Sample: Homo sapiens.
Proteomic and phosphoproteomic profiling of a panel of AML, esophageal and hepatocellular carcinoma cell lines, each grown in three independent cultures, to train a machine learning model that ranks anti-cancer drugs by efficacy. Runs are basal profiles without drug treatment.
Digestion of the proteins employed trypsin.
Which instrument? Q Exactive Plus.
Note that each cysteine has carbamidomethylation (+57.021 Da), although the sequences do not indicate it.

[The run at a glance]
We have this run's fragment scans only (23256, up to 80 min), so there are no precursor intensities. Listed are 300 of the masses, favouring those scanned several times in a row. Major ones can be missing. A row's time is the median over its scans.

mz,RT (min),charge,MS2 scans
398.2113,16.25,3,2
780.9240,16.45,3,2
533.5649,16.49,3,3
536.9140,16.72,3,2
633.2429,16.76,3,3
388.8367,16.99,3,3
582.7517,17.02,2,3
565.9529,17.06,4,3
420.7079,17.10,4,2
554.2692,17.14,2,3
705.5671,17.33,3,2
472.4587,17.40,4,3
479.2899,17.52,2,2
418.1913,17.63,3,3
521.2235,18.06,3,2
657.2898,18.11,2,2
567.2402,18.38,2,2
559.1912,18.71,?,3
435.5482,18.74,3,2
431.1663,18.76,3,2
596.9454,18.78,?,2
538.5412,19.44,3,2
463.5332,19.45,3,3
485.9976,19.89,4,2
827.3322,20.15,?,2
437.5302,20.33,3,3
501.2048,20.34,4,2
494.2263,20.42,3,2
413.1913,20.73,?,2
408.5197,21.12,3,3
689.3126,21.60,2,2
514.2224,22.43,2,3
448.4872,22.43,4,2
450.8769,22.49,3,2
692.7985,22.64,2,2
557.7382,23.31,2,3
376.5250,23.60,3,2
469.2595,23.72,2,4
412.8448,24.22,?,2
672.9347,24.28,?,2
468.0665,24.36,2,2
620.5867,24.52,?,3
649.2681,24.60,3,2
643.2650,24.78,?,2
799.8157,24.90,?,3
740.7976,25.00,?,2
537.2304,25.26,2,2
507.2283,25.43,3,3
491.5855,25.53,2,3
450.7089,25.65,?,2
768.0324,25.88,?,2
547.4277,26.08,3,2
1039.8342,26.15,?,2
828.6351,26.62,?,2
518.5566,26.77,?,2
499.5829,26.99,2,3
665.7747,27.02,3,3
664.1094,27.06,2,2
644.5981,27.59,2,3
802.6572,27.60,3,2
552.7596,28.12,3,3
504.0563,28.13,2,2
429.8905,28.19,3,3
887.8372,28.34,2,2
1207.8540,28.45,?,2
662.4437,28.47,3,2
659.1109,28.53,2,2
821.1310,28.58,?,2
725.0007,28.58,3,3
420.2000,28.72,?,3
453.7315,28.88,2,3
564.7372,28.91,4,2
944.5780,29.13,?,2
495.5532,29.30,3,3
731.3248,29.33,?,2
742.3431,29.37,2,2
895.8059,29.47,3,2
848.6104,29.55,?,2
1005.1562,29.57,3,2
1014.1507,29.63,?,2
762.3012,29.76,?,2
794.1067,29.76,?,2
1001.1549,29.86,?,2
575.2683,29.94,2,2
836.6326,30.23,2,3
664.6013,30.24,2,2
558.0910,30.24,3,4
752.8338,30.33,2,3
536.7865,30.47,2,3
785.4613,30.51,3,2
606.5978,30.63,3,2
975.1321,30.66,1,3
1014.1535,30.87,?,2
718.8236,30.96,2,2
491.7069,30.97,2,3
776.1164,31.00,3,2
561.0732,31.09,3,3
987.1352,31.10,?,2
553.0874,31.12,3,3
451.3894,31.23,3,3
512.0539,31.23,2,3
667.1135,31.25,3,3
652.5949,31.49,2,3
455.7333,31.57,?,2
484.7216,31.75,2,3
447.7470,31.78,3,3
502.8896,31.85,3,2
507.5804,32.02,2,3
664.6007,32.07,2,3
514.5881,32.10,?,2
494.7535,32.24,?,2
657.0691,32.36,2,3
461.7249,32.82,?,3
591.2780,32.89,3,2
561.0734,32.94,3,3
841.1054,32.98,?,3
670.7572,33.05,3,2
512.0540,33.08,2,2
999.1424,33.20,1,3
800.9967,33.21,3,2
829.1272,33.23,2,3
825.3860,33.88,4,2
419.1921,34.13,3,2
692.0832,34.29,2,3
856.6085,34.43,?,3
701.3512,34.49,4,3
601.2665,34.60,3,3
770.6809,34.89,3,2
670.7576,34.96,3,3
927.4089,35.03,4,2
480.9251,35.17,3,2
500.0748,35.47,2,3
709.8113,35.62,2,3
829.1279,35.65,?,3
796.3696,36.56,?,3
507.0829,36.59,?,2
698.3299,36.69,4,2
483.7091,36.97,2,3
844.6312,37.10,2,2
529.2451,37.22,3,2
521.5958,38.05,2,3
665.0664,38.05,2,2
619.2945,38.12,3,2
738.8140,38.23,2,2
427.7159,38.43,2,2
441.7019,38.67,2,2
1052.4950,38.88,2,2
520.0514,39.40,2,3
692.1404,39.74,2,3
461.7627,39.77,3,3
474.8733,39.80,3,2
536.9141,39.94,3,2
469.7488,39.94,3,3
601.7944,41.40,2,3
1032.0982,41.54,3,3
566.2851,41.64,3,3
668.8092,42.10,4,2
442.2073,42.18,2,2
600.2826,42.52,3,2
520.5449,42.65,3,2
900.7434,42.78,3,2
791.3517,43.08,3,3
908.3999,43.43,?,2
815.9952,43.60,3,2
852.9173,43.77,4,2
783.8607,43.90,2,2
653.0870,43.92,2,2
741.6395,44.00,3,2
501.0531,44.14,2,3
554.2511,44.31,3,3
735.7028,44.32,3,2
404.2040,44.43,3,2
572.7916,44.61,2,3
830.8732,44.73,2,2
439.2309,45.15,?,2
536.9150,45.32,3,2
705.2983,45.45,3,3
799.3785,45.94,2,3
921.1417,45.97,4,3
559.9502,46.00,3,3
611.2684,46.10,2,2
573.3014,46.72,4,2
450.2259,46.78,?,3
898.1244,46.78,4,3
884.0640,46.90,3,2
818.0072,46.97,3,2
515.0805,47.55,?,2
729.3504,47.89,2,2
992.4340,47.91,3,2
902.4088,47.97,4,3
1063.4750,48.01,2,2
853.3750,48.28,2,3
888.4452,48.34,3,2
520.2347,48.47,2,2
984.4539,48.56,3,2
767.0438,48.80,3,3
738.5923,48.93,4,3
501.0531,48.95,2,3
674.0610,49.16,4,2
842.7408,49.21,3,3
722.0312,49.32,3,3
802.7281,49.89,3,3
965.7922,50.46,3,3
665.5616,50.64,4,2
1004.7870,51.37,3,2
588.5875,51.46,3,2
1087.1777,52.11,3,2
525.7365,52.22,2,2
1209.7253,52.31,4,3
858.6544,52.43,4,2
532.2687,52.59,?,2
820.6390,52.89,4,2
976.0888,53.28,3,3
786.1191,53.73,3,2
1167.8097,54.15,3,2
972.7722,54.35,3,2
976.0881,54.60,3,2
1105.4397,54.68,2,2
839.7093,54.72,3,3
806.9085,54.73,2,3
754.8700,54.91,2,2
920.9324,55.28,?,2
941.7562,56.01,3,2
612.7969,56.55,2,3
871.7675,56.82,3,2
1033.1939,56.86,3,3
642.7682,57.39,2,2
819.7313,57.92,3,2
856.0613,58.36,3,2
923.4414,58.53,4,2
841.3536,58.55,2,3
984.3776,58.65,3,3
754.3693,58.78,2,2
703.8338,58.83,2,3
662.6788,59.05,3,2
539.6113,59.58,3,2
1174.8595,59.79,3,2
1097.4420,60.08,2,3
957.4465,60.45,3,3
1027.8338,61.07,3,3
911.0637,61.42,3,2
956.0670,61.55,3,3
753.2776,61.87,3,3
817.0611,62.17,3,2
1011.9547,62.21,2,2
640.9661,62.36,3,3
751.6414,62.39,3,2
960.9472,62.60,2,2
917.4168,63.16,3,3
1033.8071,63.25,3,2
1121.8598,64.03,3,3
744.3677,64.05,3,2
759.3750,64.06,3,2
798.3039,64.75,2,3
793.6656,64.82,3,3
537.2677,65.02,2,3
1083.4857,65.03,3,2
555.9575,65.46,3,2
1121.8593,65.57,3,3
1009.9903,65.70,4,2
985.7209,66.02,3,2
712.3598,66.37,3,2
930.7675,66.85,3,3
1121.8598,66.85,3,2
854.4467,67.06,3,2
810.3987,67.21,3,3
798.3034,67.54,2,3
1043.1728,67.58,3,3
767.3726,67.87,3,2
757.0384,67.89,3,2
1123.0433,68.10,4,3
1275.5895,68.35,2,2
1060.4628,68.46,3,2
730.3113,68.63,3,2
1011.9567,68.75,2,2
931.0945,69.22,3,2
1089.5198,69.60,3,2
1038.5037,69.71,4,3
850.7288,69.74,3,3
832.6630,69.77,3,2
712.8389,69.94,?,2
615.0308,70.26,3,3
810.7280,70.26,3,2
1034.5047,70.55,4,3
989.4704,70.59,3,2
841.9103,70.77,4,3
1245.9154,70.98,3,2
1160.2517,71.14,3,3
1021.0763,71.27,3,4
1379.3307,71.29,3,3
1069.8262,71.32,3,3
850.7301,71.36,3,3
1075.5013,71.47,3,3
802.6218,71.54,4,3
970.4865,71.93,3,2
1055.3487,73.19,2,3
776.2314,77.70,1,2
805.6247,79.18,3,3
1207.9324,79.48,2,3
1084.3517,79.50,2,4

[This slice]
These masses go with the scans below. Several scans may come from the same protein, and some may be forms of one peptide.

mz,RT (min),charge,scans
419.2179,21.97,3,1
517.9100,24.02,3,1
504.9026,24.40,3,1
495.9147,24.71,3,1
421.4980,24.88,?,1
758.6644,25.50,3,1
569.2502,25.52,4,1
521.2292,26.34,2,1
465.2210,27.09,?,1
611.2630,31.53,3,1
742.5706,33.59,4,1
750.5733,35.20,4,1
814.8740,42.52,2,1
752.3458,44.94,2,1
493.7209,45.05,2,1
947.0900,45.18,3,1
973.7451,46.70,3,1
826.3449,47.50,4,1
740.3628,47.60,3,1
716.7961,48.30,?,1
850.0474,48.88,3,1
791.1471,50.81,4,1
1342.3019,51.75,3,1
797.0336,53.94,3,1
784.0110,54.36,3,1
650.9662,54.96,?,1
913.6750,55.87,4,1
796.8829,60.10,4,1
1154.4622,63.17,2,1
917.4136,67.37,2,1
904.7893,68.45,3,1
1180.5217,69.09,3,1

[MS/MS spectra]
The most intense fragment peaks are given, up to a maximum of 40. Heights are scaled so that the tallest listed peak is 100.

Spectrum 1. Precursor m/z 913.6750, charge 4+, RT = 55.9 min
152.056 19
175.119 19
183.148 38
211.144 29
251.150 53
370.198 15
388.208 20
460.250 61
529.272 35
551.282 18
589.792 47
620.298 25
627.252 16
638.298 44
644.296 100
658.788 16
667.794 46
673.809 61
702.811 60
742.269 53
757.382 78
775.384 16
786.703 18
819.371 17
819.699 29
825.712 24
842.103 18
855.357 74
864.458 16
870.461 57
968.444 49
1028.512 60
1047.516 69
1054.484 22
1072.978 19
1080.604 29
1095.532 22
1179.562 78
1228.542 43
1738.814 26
Assigned peaks: y_1 = 175.119, y_4 = 460.250, y_5 = 627.252, y_6 = 742.269, y_7 = 855.357, y_8 = 968.444, y_10 2+ = 589.792, b_2 = 251.150, b_3 = 388.208, b_20 2+ = 1072.978, y_5-H3PO4 = 529.272, y_6-H3PO4 = 644.296, y_7-H3PO4 = 757.382, y_8-H3PO4 = 870.461, y_10-H3PO4 = 1080.604, b_3-H2O = 370.198, b_10-H3PO4 = 1095.532, b_16-H3PO4 = 1738.814, b_23-H2O 2+ = 1228.542, int(PL-CO) = 183.148, int(PL) = 211.144, int(PPGGLE) = 551.282
Best candidate: LHHSLS(+79.97)FSGFPSGHHQPPGGLESPLLLDS(+79.97)PTSR
Assignment confidence: 30%
Competing matches: LHHSLSFS(+79.97)GFPSGHHQPPGGLESPLLLDS(+79.97)PTSR, probability 30%; LHHS(+79.97)LSFSGFPSGHHQPPGGLESPLLLDS(+79.97)PTSR, probability 20%; LHHSLSFSGFPS(+79.97)GHHQPPGGLESPLLLDS(+79.97)PTSR, probability 5%
Too few site-determining ions to place the modification firmly.

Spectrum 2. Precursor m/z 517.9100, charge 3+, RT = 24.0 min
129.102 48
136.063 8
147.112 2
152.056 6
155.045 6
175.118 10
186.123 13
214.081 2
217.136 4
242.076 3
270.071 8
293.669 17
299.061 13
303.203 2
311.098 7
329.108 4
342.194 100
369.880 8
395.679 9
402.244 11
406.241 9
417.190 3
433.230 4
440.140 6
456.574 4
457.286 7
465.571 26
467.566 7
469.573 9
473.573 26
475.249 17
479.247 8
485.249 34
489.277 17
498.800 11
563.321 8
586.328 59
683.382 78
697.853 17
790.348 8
Assigned peaks: y_1 = 175.118, y_4 = 402.244, y_5 = 489.277, y_6 = 586.328, y_6 2+ = 293.669, y_7 = 683.382, y_7 2+ = 342.194, y_8 2+ = 406.241, y_10 2+ = 498.800, y_11 2+ = 563.321, y_13 3+ = 433.230, b_3-H3PO4 = 214.081, b_4-H3PO4 = 329.108, precursor-H3PO4 3+ = 485.249, int(GK) = 186.123
Best candidate: S(+79.97)SGDEGKKPPSGIGR
Assignment confidence: 55%
Competing matches: SS(+79.97)GDEGKKPPSGIGR, probability 45%
Too few site-determining ions to place the modification firmly.

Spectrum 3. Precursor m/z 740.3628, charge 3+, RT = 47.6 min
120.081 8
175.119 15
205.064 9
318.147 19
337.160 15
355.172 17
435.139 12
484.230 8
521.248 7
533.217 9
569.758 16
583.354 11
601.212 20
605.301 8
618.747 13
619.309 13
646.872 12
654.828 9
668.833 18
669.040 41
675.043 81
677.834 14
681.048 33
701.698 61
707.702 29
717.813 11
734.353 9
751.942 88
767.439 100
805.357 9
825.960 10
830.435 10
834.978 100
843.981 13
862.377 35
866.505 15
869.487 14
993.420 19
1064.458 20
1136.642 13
Assigned peaks: y_1 = 175.119, y_5 = 583.354, y_7 = 767.439, y_8 = 866.505, y_11 = 1136.642, y_12 2+ = 646.872, y_14 2+ = 751.942, y_16-H3PO4 2+ = 834.978, b_3-H3PO4 = 355.172, b_3-H2O = 435.139, b_8-H2O 2+ = 533.217, b_10-H2O 2+ = 618.747, b_12-H3PO4 2+ = 677.834, b_12-H2O 2+ = 717.813, precursor-H3PO4 3+ = 707.702, precursor-H2O 3+ = 734.353
Best candidate: ERS(+79.97)PS(+79.97)PLRGNVVPSPLPTR
Assignment confidence: 90%
Competing matches: n/a

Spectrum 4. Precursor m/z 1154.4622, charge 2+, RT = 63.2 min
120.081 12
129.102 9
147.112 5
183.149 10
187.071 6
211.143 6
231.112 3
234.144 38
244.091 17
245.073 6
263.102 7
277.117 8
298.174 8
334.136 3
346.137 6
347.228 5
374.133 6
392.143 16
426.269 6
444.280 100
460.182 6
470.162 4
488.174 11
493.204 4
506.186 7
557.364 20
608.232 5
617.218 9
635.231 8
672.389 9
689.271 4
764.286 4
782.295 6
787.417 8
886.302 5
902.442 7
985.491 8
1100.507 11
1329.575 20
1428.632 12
Assigned peaks: y_1 = 147.112, y_2 = 234.144, y_3 = 347.228, y_4 = 444.280, y_5 = 557.364, y_6 = 672.389, y_7 = 787.417, y_8 = 902.442, b_3 = 244.091, b_5 = 506.186, b_6 = 635.231, b_7 = 782.295, y_1-H2O = 129.102, y_4-H2O = 426.269, y_10-H3PO4 = 1100.507, y_12-H3PO4 = 1329.575, y_13-H3PO4 = 1428.632, b_5-H2O = 488.174, b_6-H2O = 617.218, b_7-H2O = 764.286, int(LP-CO) = 183.149, int(GE) = 187.071, int(LP) = 211.143, int(FD) = 263.102, int(EF) = 277.117, int(PIS) = 298.174, int(GEF) = 334.136, int(EFD-H2O) = 374.133, int(EFD) = 392.143, immonium F = 120.081
Best candidate: GGEFDEFVNDDT(+79.97)DDDLPISK
Assignment confidence: 99%
Competing matches: n/a

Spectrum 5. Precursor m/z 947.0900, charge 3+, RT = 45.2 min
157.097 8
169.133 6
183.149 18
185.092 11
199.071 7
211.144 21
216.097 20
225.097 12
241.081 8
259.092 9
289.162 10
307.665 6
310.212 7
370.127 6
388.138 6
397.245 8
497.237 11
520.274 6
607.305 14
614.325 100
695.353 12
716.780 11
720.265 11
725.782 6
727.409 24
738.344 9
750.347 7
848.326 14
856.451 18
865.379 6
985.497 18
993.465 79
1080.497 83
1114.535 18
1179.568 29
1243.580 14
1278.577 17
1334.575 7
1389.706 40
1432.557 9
Assigned peaks: y_6 = 520.274, y_7 = 607.305, y_8 = 738.344, y_11 = 993.465, y_11 2+ = 497.237, y_12 = 1080.497, y_13 = 1179.568, y_15 = 1389.706, y_15 2+ = 695.353, b_2 = 225.097, b_7 = 720.265, b_8 = 848.326, b_14 2+ = 725.782, b_8-H3PO4 = 750.347, b_9-H3PO4 = 865.379, b_14-H2O = 1432.557, b_14-H2O 2+ = 716.780, int(SP-CO) = 157.097, int(PL-CO) = 183.149, int(SP) = 185.092, int(PL) = 211.144, int(QS) = 216.097, int(PLV) = 310.212, int(SPLV) = 397.245
Best candidate: SHS(+79.97)TGGLQDTGNQSPLVSPSAMSSSAAGK
Assignment confidence: 55%
Competing matches: SHST(+79.97)GGLQDTGNQSPLVSPSAMSSSAAGK, probability 25%; S(+79.97)HSTGGLQDTGNQSPLVSPSAMSSSAAGK, probability 5%
Too few site-determining ions to place the modification firmly.

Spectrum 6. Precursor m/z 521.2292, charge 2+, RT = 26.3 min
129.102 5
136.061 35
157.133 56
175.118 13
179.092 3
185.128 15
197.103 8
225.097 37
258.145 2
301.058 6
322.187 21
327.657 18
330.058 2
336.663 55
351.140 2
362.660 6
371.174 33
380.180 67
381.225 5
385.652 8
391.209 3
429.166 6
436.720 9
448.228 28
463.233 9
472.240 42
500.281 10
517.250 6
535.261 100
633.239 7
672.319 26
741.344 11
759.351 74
Assigned peaks: y_1 = 175.118, y_2 = 322.187, y_5 = 633.239, y_6 2+ = 385.652, y_7 2+ = 429.166, b_2 = 185.128, y_4-H3PO4 = 448.228, y_6-H3PO4 = 672.319, y_6-H3PO4 2+ = 336.663, y_7-H3PO4 = 759.351, y_7-H3PO4 2+ = 380.180, y_8-H3PO4 2+ = 436.720, b_4-H2O = 391.209, b_6-H2O = 535.261, a_2 = 157.133, precursor-H3PO4 2+ = 472.240, int(SH-CO) = 197.103, int(SH) = 225.097
Best candidate: AISHSGS(+79.97)FR
Assignment confidence: 95%
Competing matches: n/a

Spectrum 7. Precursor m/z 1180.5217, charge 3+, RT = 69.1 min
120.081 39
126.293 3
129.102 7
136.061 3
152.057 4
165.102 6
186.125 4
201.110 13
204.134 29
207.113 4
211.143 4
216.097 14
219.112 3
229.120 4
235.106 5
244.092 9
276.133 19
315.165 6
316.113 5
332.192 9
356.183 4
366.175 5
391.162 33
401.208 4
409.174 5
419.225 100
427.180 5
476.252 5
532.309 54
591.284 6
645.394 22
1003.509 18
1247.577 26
Assigned peaks: y_2 = 204.134, y_3 = 332.192, y_4 = 419.225, y_5 = 532.309, y_6 = 645.394, y_9 = 1003.509, y_11 = 1247.577, b_2 = 276.133, b_3 = 391.162, b_5 = 591.284, y_1-H2O = 129.102, y_2-H2O = 186.125, y_3-NH3 = 315.165, y_4-H2O 2+ = 201.110, int(SF-CO) = 207.113, int(SQ) = 216.097, int(FA) = 219.112, int(DL) = 229.120, int(SF) = 235.106, int(QD) = 244.092, int(AED) = 316.113, int(QLSF) = 476.252, immonium F = 120.081
Best candidate: FQDLSEGSSISQLSFAEDIS(+79.97)ADEDDQILSQGK
Assignment confidence: 20%
Competing matches: FQDLSEGSS(+79.97)ISQLSFAEDISADEDDQILSQGK, probability 15%; FQDLSEGS(+79.97)SISQLSFAEDISADEDDQILSQGK, probability 15%; FQDLSEGSSIS(+79.97)QLSFAEDISADEDDQILSQGK, probability 15%
Too few site-determining ions to place the modification firmly.

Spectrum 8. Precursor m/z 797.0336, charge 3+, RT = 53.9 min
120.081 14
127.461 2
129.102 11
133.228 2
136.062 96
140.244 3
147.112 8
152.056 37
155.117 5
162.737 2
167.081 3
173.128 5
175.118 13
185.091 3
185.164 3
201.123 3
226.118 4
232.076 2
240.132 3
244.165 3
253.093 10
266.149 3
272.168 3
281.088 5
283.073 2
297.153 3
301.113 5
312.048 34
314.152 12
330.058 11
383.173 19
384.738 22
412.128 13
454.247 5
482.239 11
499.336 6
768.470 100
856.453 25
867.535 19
Assigned peaks: y_1 = 175.118, y_4 = 499.336, y_7 = 768.470, y_7 2+ = 384.738, y_8 = 867.535, y_17 2+ = 856.453, b_2 = 281.088, b_3 = 412.128, b_3-H3PO4 = 314.152, a_2 = 253.093, int(TV-CO) = 173.128, int(TV) = 201.123, int(NGE) = 301.113
Best candidate: S(+79.97)LMS(+79.97)VSGAETVNGEVPATPVKR
Assignment confidence: 55%
Competing matches: S(+79.97)LMSVS(+79.97)GAETVNGEVPATPVKR, probability 20%; S(+79.97)LMSVSGAET(+79.97)VNGEVPATPVKR, probability 10%
Too few site-determining ions to place the modification firmly.

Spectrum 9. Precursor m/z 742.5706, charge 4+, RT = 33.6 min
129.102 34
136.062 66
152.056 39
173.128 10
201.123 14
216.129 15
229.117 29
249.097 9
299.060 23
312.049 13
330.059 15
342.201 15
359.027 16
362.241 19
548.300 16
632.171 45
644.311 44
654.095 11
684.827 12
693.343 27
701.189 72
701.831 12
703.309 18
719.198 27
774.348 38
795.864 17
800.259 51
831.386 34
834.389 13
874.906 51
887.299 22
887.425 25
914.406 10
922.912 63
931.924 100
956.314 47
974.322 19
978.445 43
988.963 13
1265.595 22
Assigned peaks: y_3 = 362.241, y_5 = 548.300, y_8 = 834.389, y_10 = 978.445, y_13 = 1265.595, y_14 2+ = 701.831, y_16 2+ = 795.864, y_17 2+ = 831.386, y_18 2+ = 874.906, y_19 2+ = 931.924, b_2 = 249.097, b_5 = 632.171, b_6 = 719.198, y_1-H2O = 129.102, y_19-H2O 2+ = 922.912, b_6-H2O = 701.189, b_7-H2O = 800.259, b_8-H2O = 887.299, b_9-H2O = 974.322, int(SI-CO) = 173.128, int(SI) = 201.123
Best candidate: (-17.03)-QHS(+79.97)SESVSSINSATSHSSIGSGNDADSKK
Assignment confidence: 55%
Competing matches: (-17.03)-QHSS(+79.97)ESVSSINSATSHSSIGSGNDADSKK, probability 30%
Too few site-determining ions to place the modification firmly.

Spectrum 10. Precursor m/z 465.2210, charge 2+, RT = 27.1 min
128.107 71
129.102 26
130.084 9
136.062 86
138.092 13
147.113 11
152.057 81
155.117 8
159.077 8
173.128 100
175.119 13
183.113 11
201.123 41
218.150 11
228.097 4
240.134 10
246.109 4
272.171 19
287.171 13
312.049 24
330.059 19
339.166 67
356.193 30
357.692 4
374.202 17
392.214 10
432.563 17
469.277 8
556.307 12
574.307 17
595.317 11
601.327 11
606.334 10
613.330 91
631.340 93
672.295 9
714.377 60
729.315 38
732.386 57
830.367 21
Assigned peaks: y_1 = 147.113, y_2 = 218.150, y_4 = 392.214, y_6 = 672.295, y_7 = 729.315, y_8 = 830.367, b_2 = 201.123, y_1-H2O = 129.102, y_1-NH3 = 130.084, y_3-H2O = 287.171, y_4-H2O = 374.202, y_7-H3PO4 = 631.340, y_8-H3PO4 = 732.386, b_2-H2O = 183.113, b_3-H2O = 240.134, a_2 = 173.128, int(SSA-H2O) = 228.097, int(SSA) = 246.109
Best candidate: VTGS(+79.97)LSSAK
Assignment confidence: 40%
Competing matches: VTGSLSS(+79.97)AK, probability 40%; VTGSLS(+79.97)SAK, probability 15%
Too few site-determining ions to place the modification firmly.

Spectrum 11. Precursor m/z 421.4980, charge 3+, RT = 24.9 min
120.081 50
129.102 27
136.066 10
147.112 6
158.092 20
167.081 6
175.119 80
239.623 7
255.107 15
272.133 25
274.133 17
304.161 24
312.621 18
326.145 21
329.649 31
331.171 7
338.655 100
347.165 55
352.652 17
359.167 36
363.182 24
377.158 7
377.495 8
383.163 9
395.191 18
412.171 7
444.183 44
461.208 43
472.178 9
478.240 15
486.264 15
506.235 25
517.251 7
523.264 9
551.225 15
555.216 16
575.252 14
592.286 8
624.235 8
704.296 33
Assigned peaks: y_1 = 175.119, y_3 = 347.165, y_4 = 461.208, b_2 = 272.133, b_3 = 359.167, b_4 = 506.235, y_1-NH3 = 158.092, y_4-NH3 = 444.183, b_2-NH3 = 255.107, b_5-H3PO4 = 575.252, b_6-H3PO4 = 704.296, b_6-H3PO4 2+ = 352.652, a_3 = 331.171, a_4 = 478.240, immonium F = 120.081
Best candidate: DRSFS(+79.97)ENGDR
Assignment confidence: 98%
Competing matches: n/a

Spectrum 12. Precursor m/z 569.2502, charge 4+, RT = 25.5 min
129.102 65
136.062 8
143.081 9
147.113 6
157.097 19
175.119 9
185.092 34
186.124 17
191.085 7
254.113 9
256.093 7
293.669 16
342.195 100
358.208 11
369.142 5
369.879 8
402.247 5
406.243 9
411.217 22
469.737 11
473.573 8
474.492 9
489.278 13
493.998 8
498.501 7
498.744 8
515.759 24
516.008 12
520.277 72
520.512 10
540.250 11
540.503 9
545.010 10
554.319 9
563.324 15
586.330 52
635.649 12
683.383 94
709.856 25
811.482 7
Assigned peaks: y_1 = 175.119, y_4 = 402.247, y_5 = 489.278, y_6 = 586.330, y_6 2+ = 293.669, y_7 = 683.383, y_7 2+ = 342.195, y_8 = 811.482, y_8 2+ = 406.243, y_11 2+ = 563.324, b_2 = 185.092, y_11-H2O 2+ = 554.319, b_3-H3PO4 = 254.113, b_4-H3PO4 = 369.142, a_2 = 157.097, int(GK) = 186.124
Best candidate: SPS(+79.97)DAGKS(+79.97)SGDEGKKPPSGIGR
Assignment confidence: 25%
Competing matches: SPSDAGKS(+79.97)S(+79.97)GDEGKKPPSGIGR, probability 25%; SPS(+79.97)DAGKSS(+79.97)GDEGKKPPSGIGR, probability 25%; S(+79.97)PSDAGKS(+79.97)SGDEGKKPPSGIGR, probability 5%
Too few site-determining ions to place the modification firmly.

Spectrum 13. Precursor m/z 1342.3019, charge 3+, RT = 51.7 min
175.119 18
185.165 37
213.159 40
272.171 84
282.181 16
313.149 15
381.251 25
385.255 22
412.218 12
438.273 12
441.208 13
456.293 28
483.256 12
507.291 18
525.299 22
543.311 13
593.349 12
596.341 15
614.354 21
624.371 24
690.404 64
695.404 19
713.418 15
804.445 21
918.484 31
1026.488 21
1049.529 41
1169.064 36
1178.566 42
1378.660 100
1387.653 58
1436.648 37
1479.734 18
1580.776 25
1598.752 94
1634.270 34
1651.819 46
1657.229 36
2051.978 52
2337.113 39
Assigned peaks: y_1 = 175.119, y_2 = 272.171, y_3 = 385.255, y_4 = 456.293, y_5 = 593.349, y_6 = 690.404, y_7 = 804.445, y_8 = 918.484, y_9 = 1049.529, y_10 = 1178.566, y_13 = 1479.734, y_14 = 1580.776, y_15 = 1651.819, y_19 = 2051.978, y_19 2+ = 1026.488, y_22 = 2337.113, y_22 2+ = 1169.064, y_27 2+ = 1436.648, b_2 = 213.159, b_6 = 543.311, b_8 = 713.418, y_27-H3PO4 2+ = 1387.653, b_5-H2O = 438.273, b_6-H2O = 525.299, b_7-H2O = 624.371, b_8-H2O = 695.404, a_2 = 185.165, int(AIP) = 282.181, int(PGNTA) = 441.208
Best candidate: IVVGSSVAPGNTAPSPSS(+79.97)PTSPTSDATTSLEMNNPHAIPR
Assignment confidence: 45%
Competing matches: IVVGSSVAPGNTAPS(+79.97)PSSPTSPTSDATTSLEMNNPHAIPR, probability 40%; IVVGSSVAPGNTAPSPS(+79.97)SPTSPTSDATTSLEMNNPHAIPR, probability 5%
Too few site-determining ions to place the modification firmly.

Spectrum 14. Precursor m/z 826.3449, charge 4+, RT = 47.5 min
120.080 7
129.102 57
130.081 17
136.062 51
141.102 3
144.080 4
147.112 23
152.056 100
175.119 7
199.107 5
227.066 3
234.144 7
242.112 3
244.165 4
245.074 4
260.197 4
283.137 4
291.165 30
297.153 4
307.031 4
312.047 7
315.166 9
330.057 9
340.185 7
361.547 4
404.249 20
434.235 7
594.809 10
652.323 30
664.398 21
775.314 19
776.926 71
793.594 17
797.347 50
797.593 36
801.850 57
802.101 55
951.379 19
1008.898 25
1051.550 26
Assigned peaks: y_1 = 147.112, y_2 = 234.144, y_3 = 291.165, y_4 = 404.249, y_6 = 664.398, y_9 = 1051.550, y_10 2+ = 594.809, y_11 2+ = 652.323, b_3 = 315.166, b_7 = 775.314, y_1-H2O = 129.102, b_3-H2O = 297.153, b_18-H3PO4 2+ = 951.379, precursor-H3PO4 4+ = 801.850, immonium F = 120.080, precursor-H3PO4 4+ 13C = 802.101
Best candidate: KADEESDSQMS(+79.97)PSHSSTDDHSNWFIIGSK
Assignment confidence: 60%
Competing matches: KADEESDSQMSPS(+79.97)HSSTDDHSNWFIIGSK, probability 5%; KADEESDS(+79.97)QMSPSHSSTDDHSNWFIIGSK, probability 5%; KADEESDSQMSPSHS(+79.97)STDDHSNWFIIGSK, probability 5%
Too few site-determining ions to place the modification firmly.

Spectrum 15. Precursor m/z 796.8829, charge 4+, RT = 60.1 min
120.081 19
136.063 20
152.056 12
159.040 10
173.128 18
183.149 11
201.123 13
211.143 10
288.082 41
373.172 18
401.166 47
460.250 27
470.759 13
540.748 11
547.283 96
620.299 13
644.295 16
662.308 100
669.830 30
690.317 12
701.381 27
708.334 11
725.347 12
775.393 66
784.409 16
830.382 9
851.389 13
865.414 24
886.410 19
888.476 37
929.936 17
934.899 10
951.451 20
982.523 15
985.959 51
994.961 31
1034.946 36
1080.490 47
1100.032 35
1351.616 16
Assigned peaks: y_4 = 460.250, y_5 = 547.283, y_6 = 662.308, y_7 = 775.393, y_8 = 888.476, b_2 = 201.123, y_6-H2O = 644.295, b_7-H3PO4 = 708.334, b_13-H3PO4 = 1351.616, b_17-H3PO4 2+ = 830.382, b_19-H3PO4 2+ = 951.451, b_20-H3PO4 2+ = 994.961, b_20-H2O 2+ = 1034.946, b_22-H3PO4 2+ = 1100.032, a_2 = 173.128, int(PL-CO) = 183.149, int(PL) = 211.143, int(SPTS) = 373.172, int(DSPT) = 401.166, immonium F = 120.081
Best candidate: SLSFS(+79.97)GFPSGHHQPPGGLESPLLLDSPTSR
Assignment confidence: 40%
Competing matches: SLS(+79.97)FSGFPSGHHQPPGGLESPLLLDSPTSR, probability 35%; SLSFSGFPS(+79.97)GHHQPPGGLESPLLLDSPTSR, probability 10%
Too few site-determining ions to place the modification firmly.

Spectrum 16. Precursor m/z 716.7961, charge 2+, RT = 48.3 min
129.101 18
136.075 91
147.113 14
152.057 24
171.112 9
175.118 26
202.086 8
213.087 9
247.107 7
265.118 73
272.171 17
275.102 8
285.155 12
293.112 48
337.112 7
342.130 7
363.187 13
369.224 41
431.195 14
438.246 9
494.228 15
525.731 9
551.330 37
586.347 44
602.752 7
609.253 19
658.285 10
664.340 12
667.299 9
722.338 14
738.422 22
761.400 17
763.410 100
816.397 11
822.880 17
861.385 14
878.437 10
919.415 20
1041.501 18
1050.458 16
Assigned peaks: y_1 = 147.113, y_3 = 363.187, y_4 = 494.228, y_5 = 609.253, y_6 = 722.338, b_2 = 171.112, b_3 = 285.155, y_1-H2O = 129.101, y_8-H3PO4 = 919.415, y_9-H3PO4 = 1050.458, y_9-H3PO4 2+ = 525.731
Best candidate: LGNMS(+79.97)QIDMSEK
Assignment confidence: 99%
Competing matches: n/a

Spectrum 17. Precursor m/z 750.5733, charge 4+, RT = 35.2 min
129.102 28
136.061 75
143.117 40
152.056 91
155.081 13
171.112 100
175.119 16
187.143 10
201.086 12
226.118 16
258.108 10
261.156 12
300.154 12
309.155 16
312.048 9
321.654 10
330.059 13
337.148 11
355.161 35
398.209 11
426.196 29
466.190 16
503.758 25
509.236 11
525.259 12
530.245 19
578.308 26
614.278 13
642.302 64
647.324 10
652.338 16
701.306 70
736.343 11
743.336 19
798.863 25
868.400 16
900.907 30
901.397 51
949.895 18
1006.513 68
Assigned peaks: y_2 = 261.156, y_3 = 398.209, y_5 = 642.302, y_5 2+ = 321.654, y_9 = 1006.513, y_9 2+ = 503.758, y_17 2+ = 949.895, b_2 = 171.112, b_3 = 300.154, b_6 = 525.259, y_1-H2O = 129.102, y_14-H3PO4 2+ = 743.336, y_17-H3PO4 2+ = 900.907, a_2 = 143.117, int(PGA) = 226.118, int(GAE) = 258.108, int(AEPG) = 355.161, int(PGAEA) = 426.196
Best candidate: VAEPGAEATSSTGEES(+79.97)GSEHPPAVPM(+15.99)HNK
Assignment confidence: 50%
Competing matches: VAEPGAEATSSTGEESGS(+79.97)EHPPAVPM(+15.99)HNK, probability 40%
Too few site-determining ions to place the modification firmly.

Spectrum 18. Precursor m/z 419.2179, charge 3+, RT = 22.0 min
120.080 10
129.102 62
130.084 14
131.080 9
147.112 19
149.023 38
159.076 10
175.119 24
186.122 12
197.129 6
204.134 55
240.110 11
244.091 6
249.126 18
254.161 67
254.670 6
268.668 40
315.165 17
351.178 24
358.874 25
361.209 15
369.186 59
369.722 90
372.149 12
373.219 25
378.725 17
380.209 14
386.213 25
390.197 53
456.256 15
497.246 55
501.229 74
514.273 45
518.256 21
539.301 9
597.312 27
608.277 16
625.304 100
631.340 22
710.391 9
Assigned peaks: y_1 = 147.112, y_2 = 204.134, y_4 = 390.197, y_5 = 518.256, y_6 = 631.340, b_2 = 254.161, b_3 = 369.186, b_4 = 497.246, b_4 2+ = 249.126, b_5 = 625.304, y_1-H2O = 129.102, y_2-H2O = 186.122, y_3-H2O = 315.165, y_5-NH3 = 501.229, b_3-H2O = 351.178, b_5-NH3 = 608.277, a_5 = 597.312, int(DQ) = 244.091, int(DQQ) = 372.149
Best candidate: RPDQQLQGEGK
Assignment confidence: 99%
Competing matches: n/a

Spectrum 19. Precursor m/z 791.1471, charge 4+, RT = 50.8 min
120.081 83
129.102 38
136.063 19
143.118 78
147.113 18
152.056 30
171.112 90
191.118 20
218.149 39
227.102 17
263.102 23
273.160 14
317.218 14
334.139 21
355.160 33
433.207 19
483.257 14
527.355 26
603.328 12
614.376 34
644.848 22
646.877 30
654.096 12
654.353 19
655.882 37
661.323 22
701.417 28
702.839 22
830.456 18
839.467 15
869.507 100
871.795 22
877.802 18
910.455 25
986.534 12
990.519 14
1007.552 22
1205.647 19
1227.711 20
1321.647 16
Assigned peaks: y_1 = 147.113, y_2 = 218.149, y_3 = 317.218, y_5 = 527.355, y_7 = 701.417, y_9 = 869.507, y_13 = 1321.647, y_13 2+ = 661.323, y_25 3+ = 910.455, b_2 = 171.112, b_4 = 433.207, b_15 2+ = 830.456, y_1-H2O = 129.102, y_14-H3PO4 2+ = 702.839, a_2 = 143.118, int(PE) = 227.102, int(FD) = 263.102, int(AFD) = 334.139, int(PEQ) = 355.160, int(PEQK) = 483.257, immonium F = 120.081
Best candidate: VAFDPEQKPLHGVLKT(+79.97)PTSS(+79.97)PASSPLVAK
Assignment confidence: 60%
Competing matches: VAFDPEQKPLHGVLKT(+79.97)PTS(+79.97)SPASSPLVAK, probability 15%; VAFDPEQKPLHGVLKT(+79.97)PT(+79.97)SSPASSPLVAK, probability 5%
Too few site-determining ions to place the modification firmly.

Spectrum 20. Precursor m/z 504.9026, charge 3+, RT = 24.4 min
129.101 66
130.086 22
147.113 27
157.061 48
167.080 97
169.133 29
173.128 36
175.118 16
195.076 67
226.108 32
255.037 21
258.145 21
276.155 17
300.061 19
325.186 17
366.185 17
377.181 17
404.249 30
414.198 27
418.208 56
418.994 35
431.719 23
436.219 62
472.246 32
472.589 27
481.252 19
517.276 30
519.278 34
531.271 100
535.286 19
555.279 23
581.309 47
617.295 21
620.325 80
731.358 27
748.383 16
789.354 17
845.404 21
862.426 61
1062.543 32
Assigned peaks: y_1 = 147.113, y_2 = 276.155, y_3 = 404.249, y_4 = 519.278, y_5 = 620.325, y_6 = 748.383, y_7 = 862.426, y_7 2+ = 431.719, y_8 2+ = 481.252, y_9 = 1062.543, y_10 2+ = 581.309, b_2 = 255.037, y_1-H2O = 129.101, y_1-NH3 = 130.086, y_2-H2O = 258.145, y_6-NH3 = 731.358, y_6-NH3 2+ = 366.185, y_7-NH3 = 845.404, b_2-H3PO4 = 157.061, precursor-H3PO4 3+ = 472.246
Best candidate: SS(+79.97)PVTVNQTDKEK
Assignment confidence: 60%
Competing matches: S(+79.97)SPVTVNQTDKEK, probability 35%
Too few site-determining ions to place the modification firmly.

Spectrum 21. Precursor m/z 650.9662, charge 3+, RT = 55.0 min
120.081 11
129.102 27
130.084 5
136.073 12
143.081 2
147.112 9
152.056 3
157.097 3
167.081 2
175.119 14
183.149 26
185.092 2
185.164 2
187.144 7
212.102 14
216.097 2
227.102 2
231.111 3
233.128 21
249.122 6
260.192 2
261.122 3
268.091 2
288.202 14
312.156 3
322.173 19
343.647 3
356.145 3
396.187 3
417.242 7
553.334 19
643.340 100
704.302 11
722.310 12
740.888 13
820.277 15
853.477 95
Assigned peaks: y_1 = 175.119, y_2 = 288.202, y_3 = 417.242, y_5 = 643.340, y_5 2+ = 322.173, y_7 = 853.477, b_2 = 212.102, b_4 = 396.187, int(PS-CO) = 157.097, int(PS-H2O) = 167.081, int(PS) = 185.092, int(PE) = 227.102, int(PY-CO) = 233.128, int(PY) = 261.122, int(PEE) = 356.145, immonium Y = 136.073
Best candidate: PNPSSTSS(+79.97)PYPLPEEIR
Assignment confidence: 50%
Competing matches: PNPSSTS(+79.97)SPYPLPEEIR, probability 15%; PNPSS(+79.97)TSSPYPLPEEIR, probability 15%; PNPSST(+79.97)SSPYPLPEEIR, probability 5%
Too few site-determining ions to place the modification firmly.

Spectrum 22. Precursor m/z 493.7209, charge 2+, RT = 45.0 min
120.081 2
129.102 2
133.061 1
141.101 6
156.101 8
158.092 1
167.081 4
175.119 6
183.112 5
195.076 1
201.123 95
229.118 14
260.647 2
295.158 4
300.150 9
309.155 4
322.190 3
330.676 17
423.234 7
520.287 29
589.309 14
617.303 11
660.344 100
Assigned peaks: y_1 = 175.119, y_2 = 322.190, y_3 = 423.234, y_4 = 520.287, y_4 2+ = 260.647, b_2 = 229.118, y_1-NH3 = 158.092, y_5-H3PO4 = 589.309, y_5-H3PO4 2+ = 295.158, y_6-H3PO4 = 660.344, y_6-H3PO4 2+ = 330.676, a_2 = 201.123, immonium F = 120.081
Best candidate: DIAS(+79.97)PTFR
Assignment confidence: 99%
Competing matches: n/a

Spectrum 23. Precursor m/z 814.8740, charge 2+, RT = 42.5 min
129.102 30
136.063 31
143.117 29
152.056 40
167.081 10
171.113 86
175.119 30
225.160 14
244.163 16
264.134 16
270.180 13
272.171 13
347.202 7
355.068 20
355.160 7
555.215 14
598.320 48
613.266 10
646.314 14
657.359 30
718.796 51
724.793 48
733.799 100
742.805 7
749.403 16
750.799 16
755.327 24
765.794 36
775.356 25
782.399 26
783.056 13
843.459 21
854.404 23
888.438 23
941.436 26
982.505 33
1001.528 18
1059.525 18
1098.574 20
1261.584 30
Assigned peaks: y_2 = 244.163, y_5 = 555.215, y_7 = 755.327, y_8 = 854.404, y_9 = 941.436, b_2 = 171.113, b_3 = 270.180, b_8 = 775.356, y_1-H2O = 129.102, y_7-H3PO4 = 657.359, y_9-H3PO4 = 843.459, y_11-H3PO4 = 1059.525, y_13-H3PO4 = 1261.584, a_2 = 143.117
Best candidate: VAVSDSESVSLSGS(+79.97)PK
Assignment confidence: 85%
Competing matches: VAVSDSESVSLS(+79.97)GSPK, probability 15%
Too few site-determining ions to place the modification firmly.

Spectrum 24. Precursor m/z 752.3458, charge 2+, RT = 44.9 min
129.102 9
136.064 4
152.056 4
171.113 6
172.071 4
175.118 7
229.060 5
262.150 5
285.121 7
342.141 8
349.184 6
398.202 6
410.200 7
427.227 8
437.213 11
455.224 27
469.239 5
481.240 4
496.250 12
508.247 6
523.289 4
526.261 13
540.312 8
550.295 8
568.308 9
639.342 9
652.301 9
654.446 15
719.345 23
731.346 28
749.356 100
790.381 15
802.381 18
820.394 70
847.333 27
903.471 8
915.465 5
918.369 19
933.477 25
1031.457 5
Assigned peaks: y_1 = 175.118, y_2 = 262.150, y_3 = 349.184, y_4 = 496.250, y_7 = 847.333, y_8 = 918.369, y_9 = 1031.457, b_2 = 171.113, y_6-H3PO4 = 652.301, y_7-H3PO4 = 749.356, y_8-H3PO4 = 820.394, y_9-H3PO4 = 933.477, b_6-H2O = 455.224, b_7-H2O = 568.308, b_8-H2O = 639.342
Best candidate: LGSGGTIAPS(+79.97)SFSSR
Assignment confidence: 55%
Competing matches: LGSGGTIAPSS(+79.97)FSSR, probability 45%
Too few site-determining ions to place the modification firmly.

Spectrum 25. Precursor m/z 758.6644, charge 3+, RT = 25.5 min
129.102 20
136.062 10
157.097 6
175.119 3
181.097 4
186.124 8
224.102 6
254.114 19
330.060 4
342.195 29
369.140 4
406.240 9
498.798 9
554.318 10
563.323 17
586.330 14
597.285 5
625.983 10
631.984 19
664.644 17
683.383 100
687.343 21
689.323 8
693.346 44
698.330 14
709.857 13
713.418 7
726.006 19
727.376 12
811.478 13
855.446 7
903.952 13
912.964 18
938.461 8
Assigned peaks: y_1 = 175.119, y_6 = 586.330, y_7 = 683.383, y_7 2+ = 342.195, y_8 = 811.478, y_8 2+ = 406.240, y_10 2+ = 498.798, y_11 2+ = 563.323, y_11-H2O 2+ = 554.318, y_15-H3PO4 2+ = 727.376, y_18-H3PO4 2+ = 855.446, y_19-H3PO4 2+ = 912.964, b_3-H3PO4 = 254.114, b_4-H3PO4 = 369.140, precursor-H3PO4 3+ = 726.006, int(GK) = 186.124
Best candidate: S(+79.97)PSDAGKS(+79.97)SGDEGKKPPSGIGR
Assignment confidence: 30%
Competing matches: S(+79.97)PSDAGKSS(+79.97)GDEGKKPPSGIGR, probability 30%; SPS(+79.97)DAGKS(+79.97)SGDEGKKPPSGIGR, probability 10%; SPS(+79.97)DAGKSS(+79.97)GDEGKKPPSGIGR, probability 10%
Too few site-determining ions to place the modification firmly.

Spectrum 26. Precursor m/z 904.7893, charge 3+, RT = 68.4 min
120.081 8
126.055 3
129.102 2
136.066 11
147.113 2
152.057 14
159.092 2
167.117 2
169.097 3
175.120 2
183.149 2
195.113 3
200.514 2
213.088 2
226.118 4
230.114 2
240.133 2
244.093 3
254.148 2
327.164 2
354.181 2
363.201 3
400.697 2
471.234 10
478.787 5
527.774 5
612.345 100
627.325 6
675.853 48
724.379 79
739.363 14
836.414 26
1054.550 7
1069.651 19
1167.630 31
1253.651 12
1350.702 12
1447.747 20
Assigned peaks: y_1 = 175.120, y_6 = 612.345, y_13 = 1253.651, y_13 2+ = 627.325, y_14 = 1350.702, y_14 2+ = 675.853, y_15 = 1447.747, y_15 2+ = 724.379, b_8-H3PO4 2+ = 471.234, b_9-H3PO4 = 1054.550, b_9-H3PO4 2+ = 527.774, b_10-H3PO4 = 1167.630, int(PP-CO) = 167.117, int(PA) = 169.097, int(PP) = 195.113, int(DP) = 213.088, int(QP) = 226.118, int(PPPA) = 363.201
Best candidate: S(+79.97)RQPS(+79.97)PLLLLPPPAGLTSDPGPSVR
Assignment confidence: 90%
Competing matches: n/a

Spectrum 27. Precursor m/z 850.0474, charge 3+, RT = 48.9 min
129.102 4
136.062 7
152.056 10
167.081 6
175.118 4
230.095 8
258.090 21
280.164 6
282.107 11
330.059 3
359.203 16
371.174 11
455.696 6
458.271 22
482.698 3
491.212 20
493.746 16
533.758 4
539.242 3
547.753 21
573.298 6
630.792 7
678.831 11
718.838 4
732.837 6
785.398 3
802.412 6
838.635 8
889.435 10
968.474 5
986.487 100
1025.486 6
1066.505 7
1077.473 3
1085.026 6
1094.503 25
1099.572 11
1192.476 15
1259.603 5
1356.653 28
Assigned peaks: y_1 = 175.118, y_3 = 359.203, y_4 = 458.271, y_5 = 573.298, y_8 = 889.435, y_9 = 986.487, y_9 2+ = 493.746, y_10 = 1099.572, y_11 = 1259.603, y_12 = 1356.653, y_12 2+ = 678.831, y_19 2+ = 1085.026, b_10 = 1192.476, y_9-H2O = 968.474, b_2-H3PO4 = 167.081, b_3-H3PO4 = 282.107, b_8-H3PO4 2+ = 455.696, b_9-H3PO4 2+ = 491.212, b_10-H3PO4 = 1094.503, b_10-H3PO4 2+ = 547.753, b_13-H3PO4 2+ = 732.837, int(PC-CO) = 230.095, int(PC) = 258.090, int(LPC) = 371.174
Best candidate: S(+79.97)PDSCRPQALPCLPSTQDVPSR
Assignment confidence: 99%
Competing matches: n/a

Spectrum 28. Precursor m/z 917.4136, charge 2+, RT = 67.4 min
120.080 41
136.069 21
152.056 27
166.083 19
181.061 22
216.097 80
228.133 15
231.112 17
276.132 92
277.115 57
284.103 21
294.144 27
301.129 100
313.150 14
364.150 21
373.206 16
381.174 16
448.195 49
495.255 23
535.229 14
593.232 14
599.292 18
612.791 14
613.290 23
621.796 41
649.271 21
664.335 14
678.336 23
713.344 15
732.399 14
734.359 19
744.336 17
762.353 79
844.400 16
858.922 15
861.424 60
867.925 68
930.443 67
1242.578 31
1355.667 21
Assigned peaks: y_1 = 166.083, y_2 = 294.144, y_3 = 381.174, b_2 = 301.129, b_3 = 448.195, b_4 = 535.229, b_5 = 649.271, b_6 = 762.353, b_7 = 861.424, y_2-H2O = 276.132, y_2-NH3 = 277.115, y_3-NH3 = 364.150, b_6-H2O = 744.336, b_7-NH3 = 844.400, b_8-H3PO4 = 930.443, b_11-H3PO4 = 1242.578, b_11-H3PO4 2+ = 621.796, b_12-H3PO4 = 1355.667, b_12-H3PO4 2+ = 678.336, a_6 = 734.359, int(TN) = 216.097, int(NL) = 228.133, int(PTN) = 313.150, immonium F = 120.080
Best candidate: YHFSNLVS(+79.97)PTNLSQF
Assignment confidence: 98%
Competing matches: n/a

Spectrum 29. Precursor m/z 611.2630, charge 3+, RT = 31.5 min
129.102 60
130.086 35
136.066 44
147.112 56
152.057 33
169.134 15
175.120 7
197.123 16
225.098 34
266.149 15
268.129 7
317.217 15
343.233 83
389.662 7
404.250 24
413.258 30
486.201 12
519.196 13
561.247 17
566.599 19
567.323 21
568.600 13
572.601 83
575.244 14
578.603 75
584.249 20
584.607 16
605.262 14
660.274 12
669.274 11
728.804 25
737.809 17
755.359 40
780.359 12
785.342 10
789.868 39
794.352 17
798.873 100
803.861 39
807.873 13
Assigned peaks: y_1 = 147.112, y_3 = 317.217, y_4 = 404.250, b_2 = 225.098, y_1-H2O = 129.102, y_1-NH3 = 130.086, y_14-H3PO4 2+ = 755.359, y_15-H3PO4 2+ = 798.873, b_11-H3PO4 2+ = 584.249, b_14-H3PO4 2+ = 737.809, b_15-H3PO4 2+ = 794.352, precursor-H3PO4 3+ = 578.603, precursor-H2O 3+ = 605.262
Best candidate: HSGSDRSSFS(+79.97)HYSGLK
Assignment confidence: 35%
Competing matches: HSGSDRSS(+79.97)FSHYSGLK, probability 20%; HSGS(+79.97)DRSSFSHYSGLK, probability 20%; HSGSDRS(+79.97)SFSHYSGLK, probability 15%
Too few site-determining ions to place the modification firmly.

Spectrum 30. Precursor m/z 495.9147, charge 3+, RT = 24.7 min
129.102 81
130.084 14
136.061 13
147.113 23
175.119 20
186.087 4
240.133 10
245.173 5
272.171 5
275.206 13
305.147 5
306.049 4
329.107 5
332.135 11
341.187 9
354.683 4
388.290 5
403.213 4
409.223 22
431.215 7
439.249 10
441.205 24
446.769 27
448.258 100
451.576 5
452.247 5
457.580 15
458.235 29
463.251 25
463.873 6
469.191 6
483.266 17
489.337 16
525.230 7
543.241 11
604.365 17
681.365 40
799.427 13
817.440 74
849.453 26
Assigned peaks: y_1 = 147.113, y_2 = 275.206, y_3 = 388.290, y_4 = 489.337, y_4 2+ = 245.173, y_5 = 604.365, b_4 = 458.235, y_1-H2O = 129.102, y_1-NH3 = 130.084, y_8-H3PO4 = 817.440, y_8-H3PO4 2+ = 409.223, b_2-NH3 = 240.133, b_4-NH3 = 441.205, precursor-H3PO4 3+ = 463.251
Best candidate: KQNSLGS(+79.97)SDTLKK
Assignment confidence: 60%
Competing matches: KQNSLGSS(+79.97)DTLKK, probability 35%
Too few site-determining ions to place the modification firmly.

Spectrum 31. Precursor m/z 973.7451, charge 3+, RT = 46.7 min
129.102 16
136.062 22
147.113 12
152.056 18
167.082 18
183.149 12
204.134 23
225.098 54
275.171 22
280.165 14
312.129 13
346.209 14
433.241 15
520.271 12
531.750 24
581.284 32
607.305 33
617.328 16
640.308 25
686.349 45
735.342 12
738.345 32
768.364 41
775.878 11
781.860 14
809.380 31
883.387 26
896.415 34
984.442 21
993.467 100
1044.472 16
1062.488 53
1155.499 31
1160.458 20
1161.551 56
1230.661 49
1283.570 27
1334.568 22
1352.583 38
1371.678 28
Assigned peaks: y_1 = 147.113, y_2 = 204.134, y_3 = 275.171, y_4 = 346.209, y_5 = 433.241, y_6 = 520.271, y_7 = 607.305, y_8 = 738.345, y_9 = 809.380, y_10 = 896.415, y_11 = 993.467, y_12 = 1160.458, y_15 2+ = 735.342, b_2 = 225.098, b_3 = 312.129, b_7 = 640.308, b_8 = 768.364, b_9 = 883.387, b_10 = 984.442, b_12 = 1155.499, b_13 = 1283.570, y_1-H2O = 129.102, y_12-H3PO4 = 1062.488, y_12-H3PO4 2+ = 531.750, y_13-H3PO4 = 1161.551, y_13-H3PO4 2+ = 581.284, y_15-H3PO4 = 1371.678, y_15-H3PO4 2+ = 686.349, b_14-H3PO4 = 1352.583, b_16-H3PO4 2+ = 781.860
Best candidate: SHSTGGLQDTGNQS(+79.97)PLVS(+79.97)PSAMSSSAAGK
Assignment confidence: 99%
Competing matches: n/a

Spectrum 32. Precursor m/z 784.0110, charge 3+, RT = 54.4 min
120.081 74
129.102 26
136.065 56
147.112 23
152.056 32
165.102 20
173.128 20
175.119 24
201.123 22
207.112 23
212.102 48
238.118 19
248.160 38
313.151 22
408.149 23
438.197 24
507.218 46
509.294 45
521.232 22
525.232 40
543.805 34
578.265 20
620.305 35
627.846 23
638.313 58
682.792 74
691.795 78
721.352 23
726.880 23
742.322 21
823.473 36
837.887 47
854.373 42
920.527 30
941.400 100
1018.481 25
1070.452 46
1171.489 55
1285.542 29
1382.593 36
Assigned peaks: y_1 = 147.112, y_2 = 248.160, y_7 = 854.373, y_8 = 941.400, y_9 = 1070.452, y_10 = 1171.489, y_11 = 1285.542, y_12 = 1382.593, y_12 2+ = 691.795, y_13 2+ = 742.322, b_2 = 201.123, y_1-H2O = 129.102, y_12-H2O 2+ = 682.792, a_2 = 173.128, int(TPN) = 313.151
Best candidate: LSSDAT(+79.97)VLTPNTESSCDLMTK
Assignment confidence: 55%
Competing matches: LSS(+79.97)DATVLTPNTESSCDLMTK, probability 35%
Too few site-determining ions to place the modification firmly.

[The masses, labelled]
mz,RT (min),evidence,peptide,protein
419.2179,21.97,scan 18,RPDQQLQGEGK,SERBP1
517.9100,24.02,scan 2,S(+79.97)SGDEGKKPPSGIGR (site uncertain),NAV3
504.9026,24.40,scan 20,SS(+79.97)PVTVNQTDKEK (site uncertain),NAV3
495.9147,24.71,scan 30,KQNSLGS(+79.97)SDTLKK (site uncertain),LYST
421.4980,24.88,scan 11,DRSFS(+79.97)ENGDR,ZFP36L2
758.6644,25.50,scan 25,S(+79.97)PSDAGKS(+79.97)SGDEGKKPPSGIGR (site uncertain),NAV3
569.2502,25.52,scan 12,SPS(+79.97)DAGKS(+79.97)SGDEGKKPPSGIGR (site uncertain),NAV3
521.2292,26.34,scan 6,AISHSGS(+79.97)FR,NAV3
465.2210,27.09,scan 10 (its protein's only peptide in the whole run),VTGS(+79.97)LSSAK (site uncertain),FEN1 (rests on one peptide)
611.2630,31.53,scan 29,HSGSDRSSFS(+79.97)HYSGLK (site uncertain),SERBP1
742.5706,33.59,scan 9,(-17.03)-QHS(+79.97)SESVSSINSATSHSSIGSGNDADSKK (site uncertain),NAV3
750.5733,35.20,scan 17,VAEPGAEATSSTGEES(+79.97)GSEHPPAVPM(+15.99)HNK (site uncertain),RRP1B
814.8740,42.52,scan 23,VAVSDSESVSLSGS(+79.97)PK (site uncertain),NAV3
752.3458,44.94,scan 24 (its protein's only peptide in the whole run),LGSGGTIAPS(+79.97)SFSSR (site uncertain),NEK1 (rests on one peptide)
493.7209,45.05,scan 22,DIAS(+79.97)PTFR,NAV3
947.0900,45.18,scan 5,SHS(+79.97)TGGLQDTGNQSPLVSPSAMSSSAAGK (site uncertain),NAV3
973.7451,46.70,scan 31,SHSTGGLQDTGNQS(+79.97)PLVS(+79.97)PSAMSSSAAGK,NAV3
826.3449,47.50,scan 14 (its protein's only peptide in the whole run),KADEESDSQMS(+79.97)PSHSSTDDHSNWFIIGSK (uncertain),"SUPT20H, if the peptide is right (rests on one peptide)"
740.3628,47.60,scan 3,ERS(+79.97)PS(+79.97)PLRGNVVPSPLPTR,CARHSP1
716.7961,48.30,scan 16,LGNMS(+79.97)QIDMSEK,NAV3
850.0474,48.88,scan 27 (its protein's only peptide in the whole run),S(+79.97)PDSCRPQALPCLPSTQDVPSR,INVS (rests on one peptide)
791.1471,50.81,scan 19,VAFDPEQKPLHGVLKT(+79.97)PTSS(+79.97)PASSPLVAK (uncertain),"RRP1B, if the peptide is right"
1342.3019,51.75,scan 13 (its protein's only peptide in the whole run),IVVGSSVAPGNTAPSPSS(+79.97)PTSPTSDATTSLEMNNPHAIPR (site uncertain),NUMB (rests on one peptide)
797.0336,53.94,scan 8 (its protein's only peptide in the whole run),S(+79.97)LMS(+79.97)VSGAETVNGEVPATPVKR (site uncertain),RELL1 (rests on one peptide)
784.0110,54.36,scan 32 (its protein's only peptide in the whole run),LSSDAT(+79.97)VLTPNTESSCDLMTK (site uncertain),AP1AR (rests on one peptide)
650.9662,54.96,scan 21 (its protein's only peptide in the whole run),PNPSSTSS(+79.97)PYPLPEEIR (site uncertain),SKAP2 (rests on one peptide)
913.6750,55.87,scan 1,LHHSLS(+79.97)FSGFPSGHHQPPGGLESPLLLDS(+79.97)PTSR (site uncertain),ZFP36L2
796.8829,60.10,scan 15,SLSFS(+79.97)GFPSGHHQPPGGLESPLLLDSPTSR (site uncertain),ZFP36L2
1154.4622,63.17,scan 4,GGEFDEFVNDDT(+79.97)DDDLPISK,CTR9
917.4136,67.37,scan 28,YHFSNLVS(+79.97)PTNLSQF,NAV3
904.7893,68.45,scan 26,S(+79.97)RQPS(+79.97)PLLLLPPPAGLTSDPGPSVR,CIC
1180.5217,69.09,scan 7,FQDLSEGSSISQLSFAEDIS(+79.97)ADEDDQILSQGK (only a guess),"RRP1B, if the peptide is right"

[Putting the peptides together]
- Scans 1, 11 and 15: 3 peptides of mRNA decay activator protein ZFP36L2 (ZFP36L2, P47974). These scans cover residues 121-130 and 254-286 of its 494 residues.
- Scans 2, 5, 6, 9, 12, 16, 20, 22, 23, 25, 28 and 31: 10 peptides of Neuron navigator 3 (NAV3, Q8IVL0). These scans cover residues 793-804, 1037-1058, 1189-1201, 1204-1219, 1242-1249, 1446-1489, 1530-1538 and 1667-1695 of its 2385 residues.
- Scans 18 and 29: 2 peptides of SERPINE1 mRNA-binding protein 1 (SERBP1, Q8NC51). These scans cover residues 112-122 and 196-211 of its 408 residues.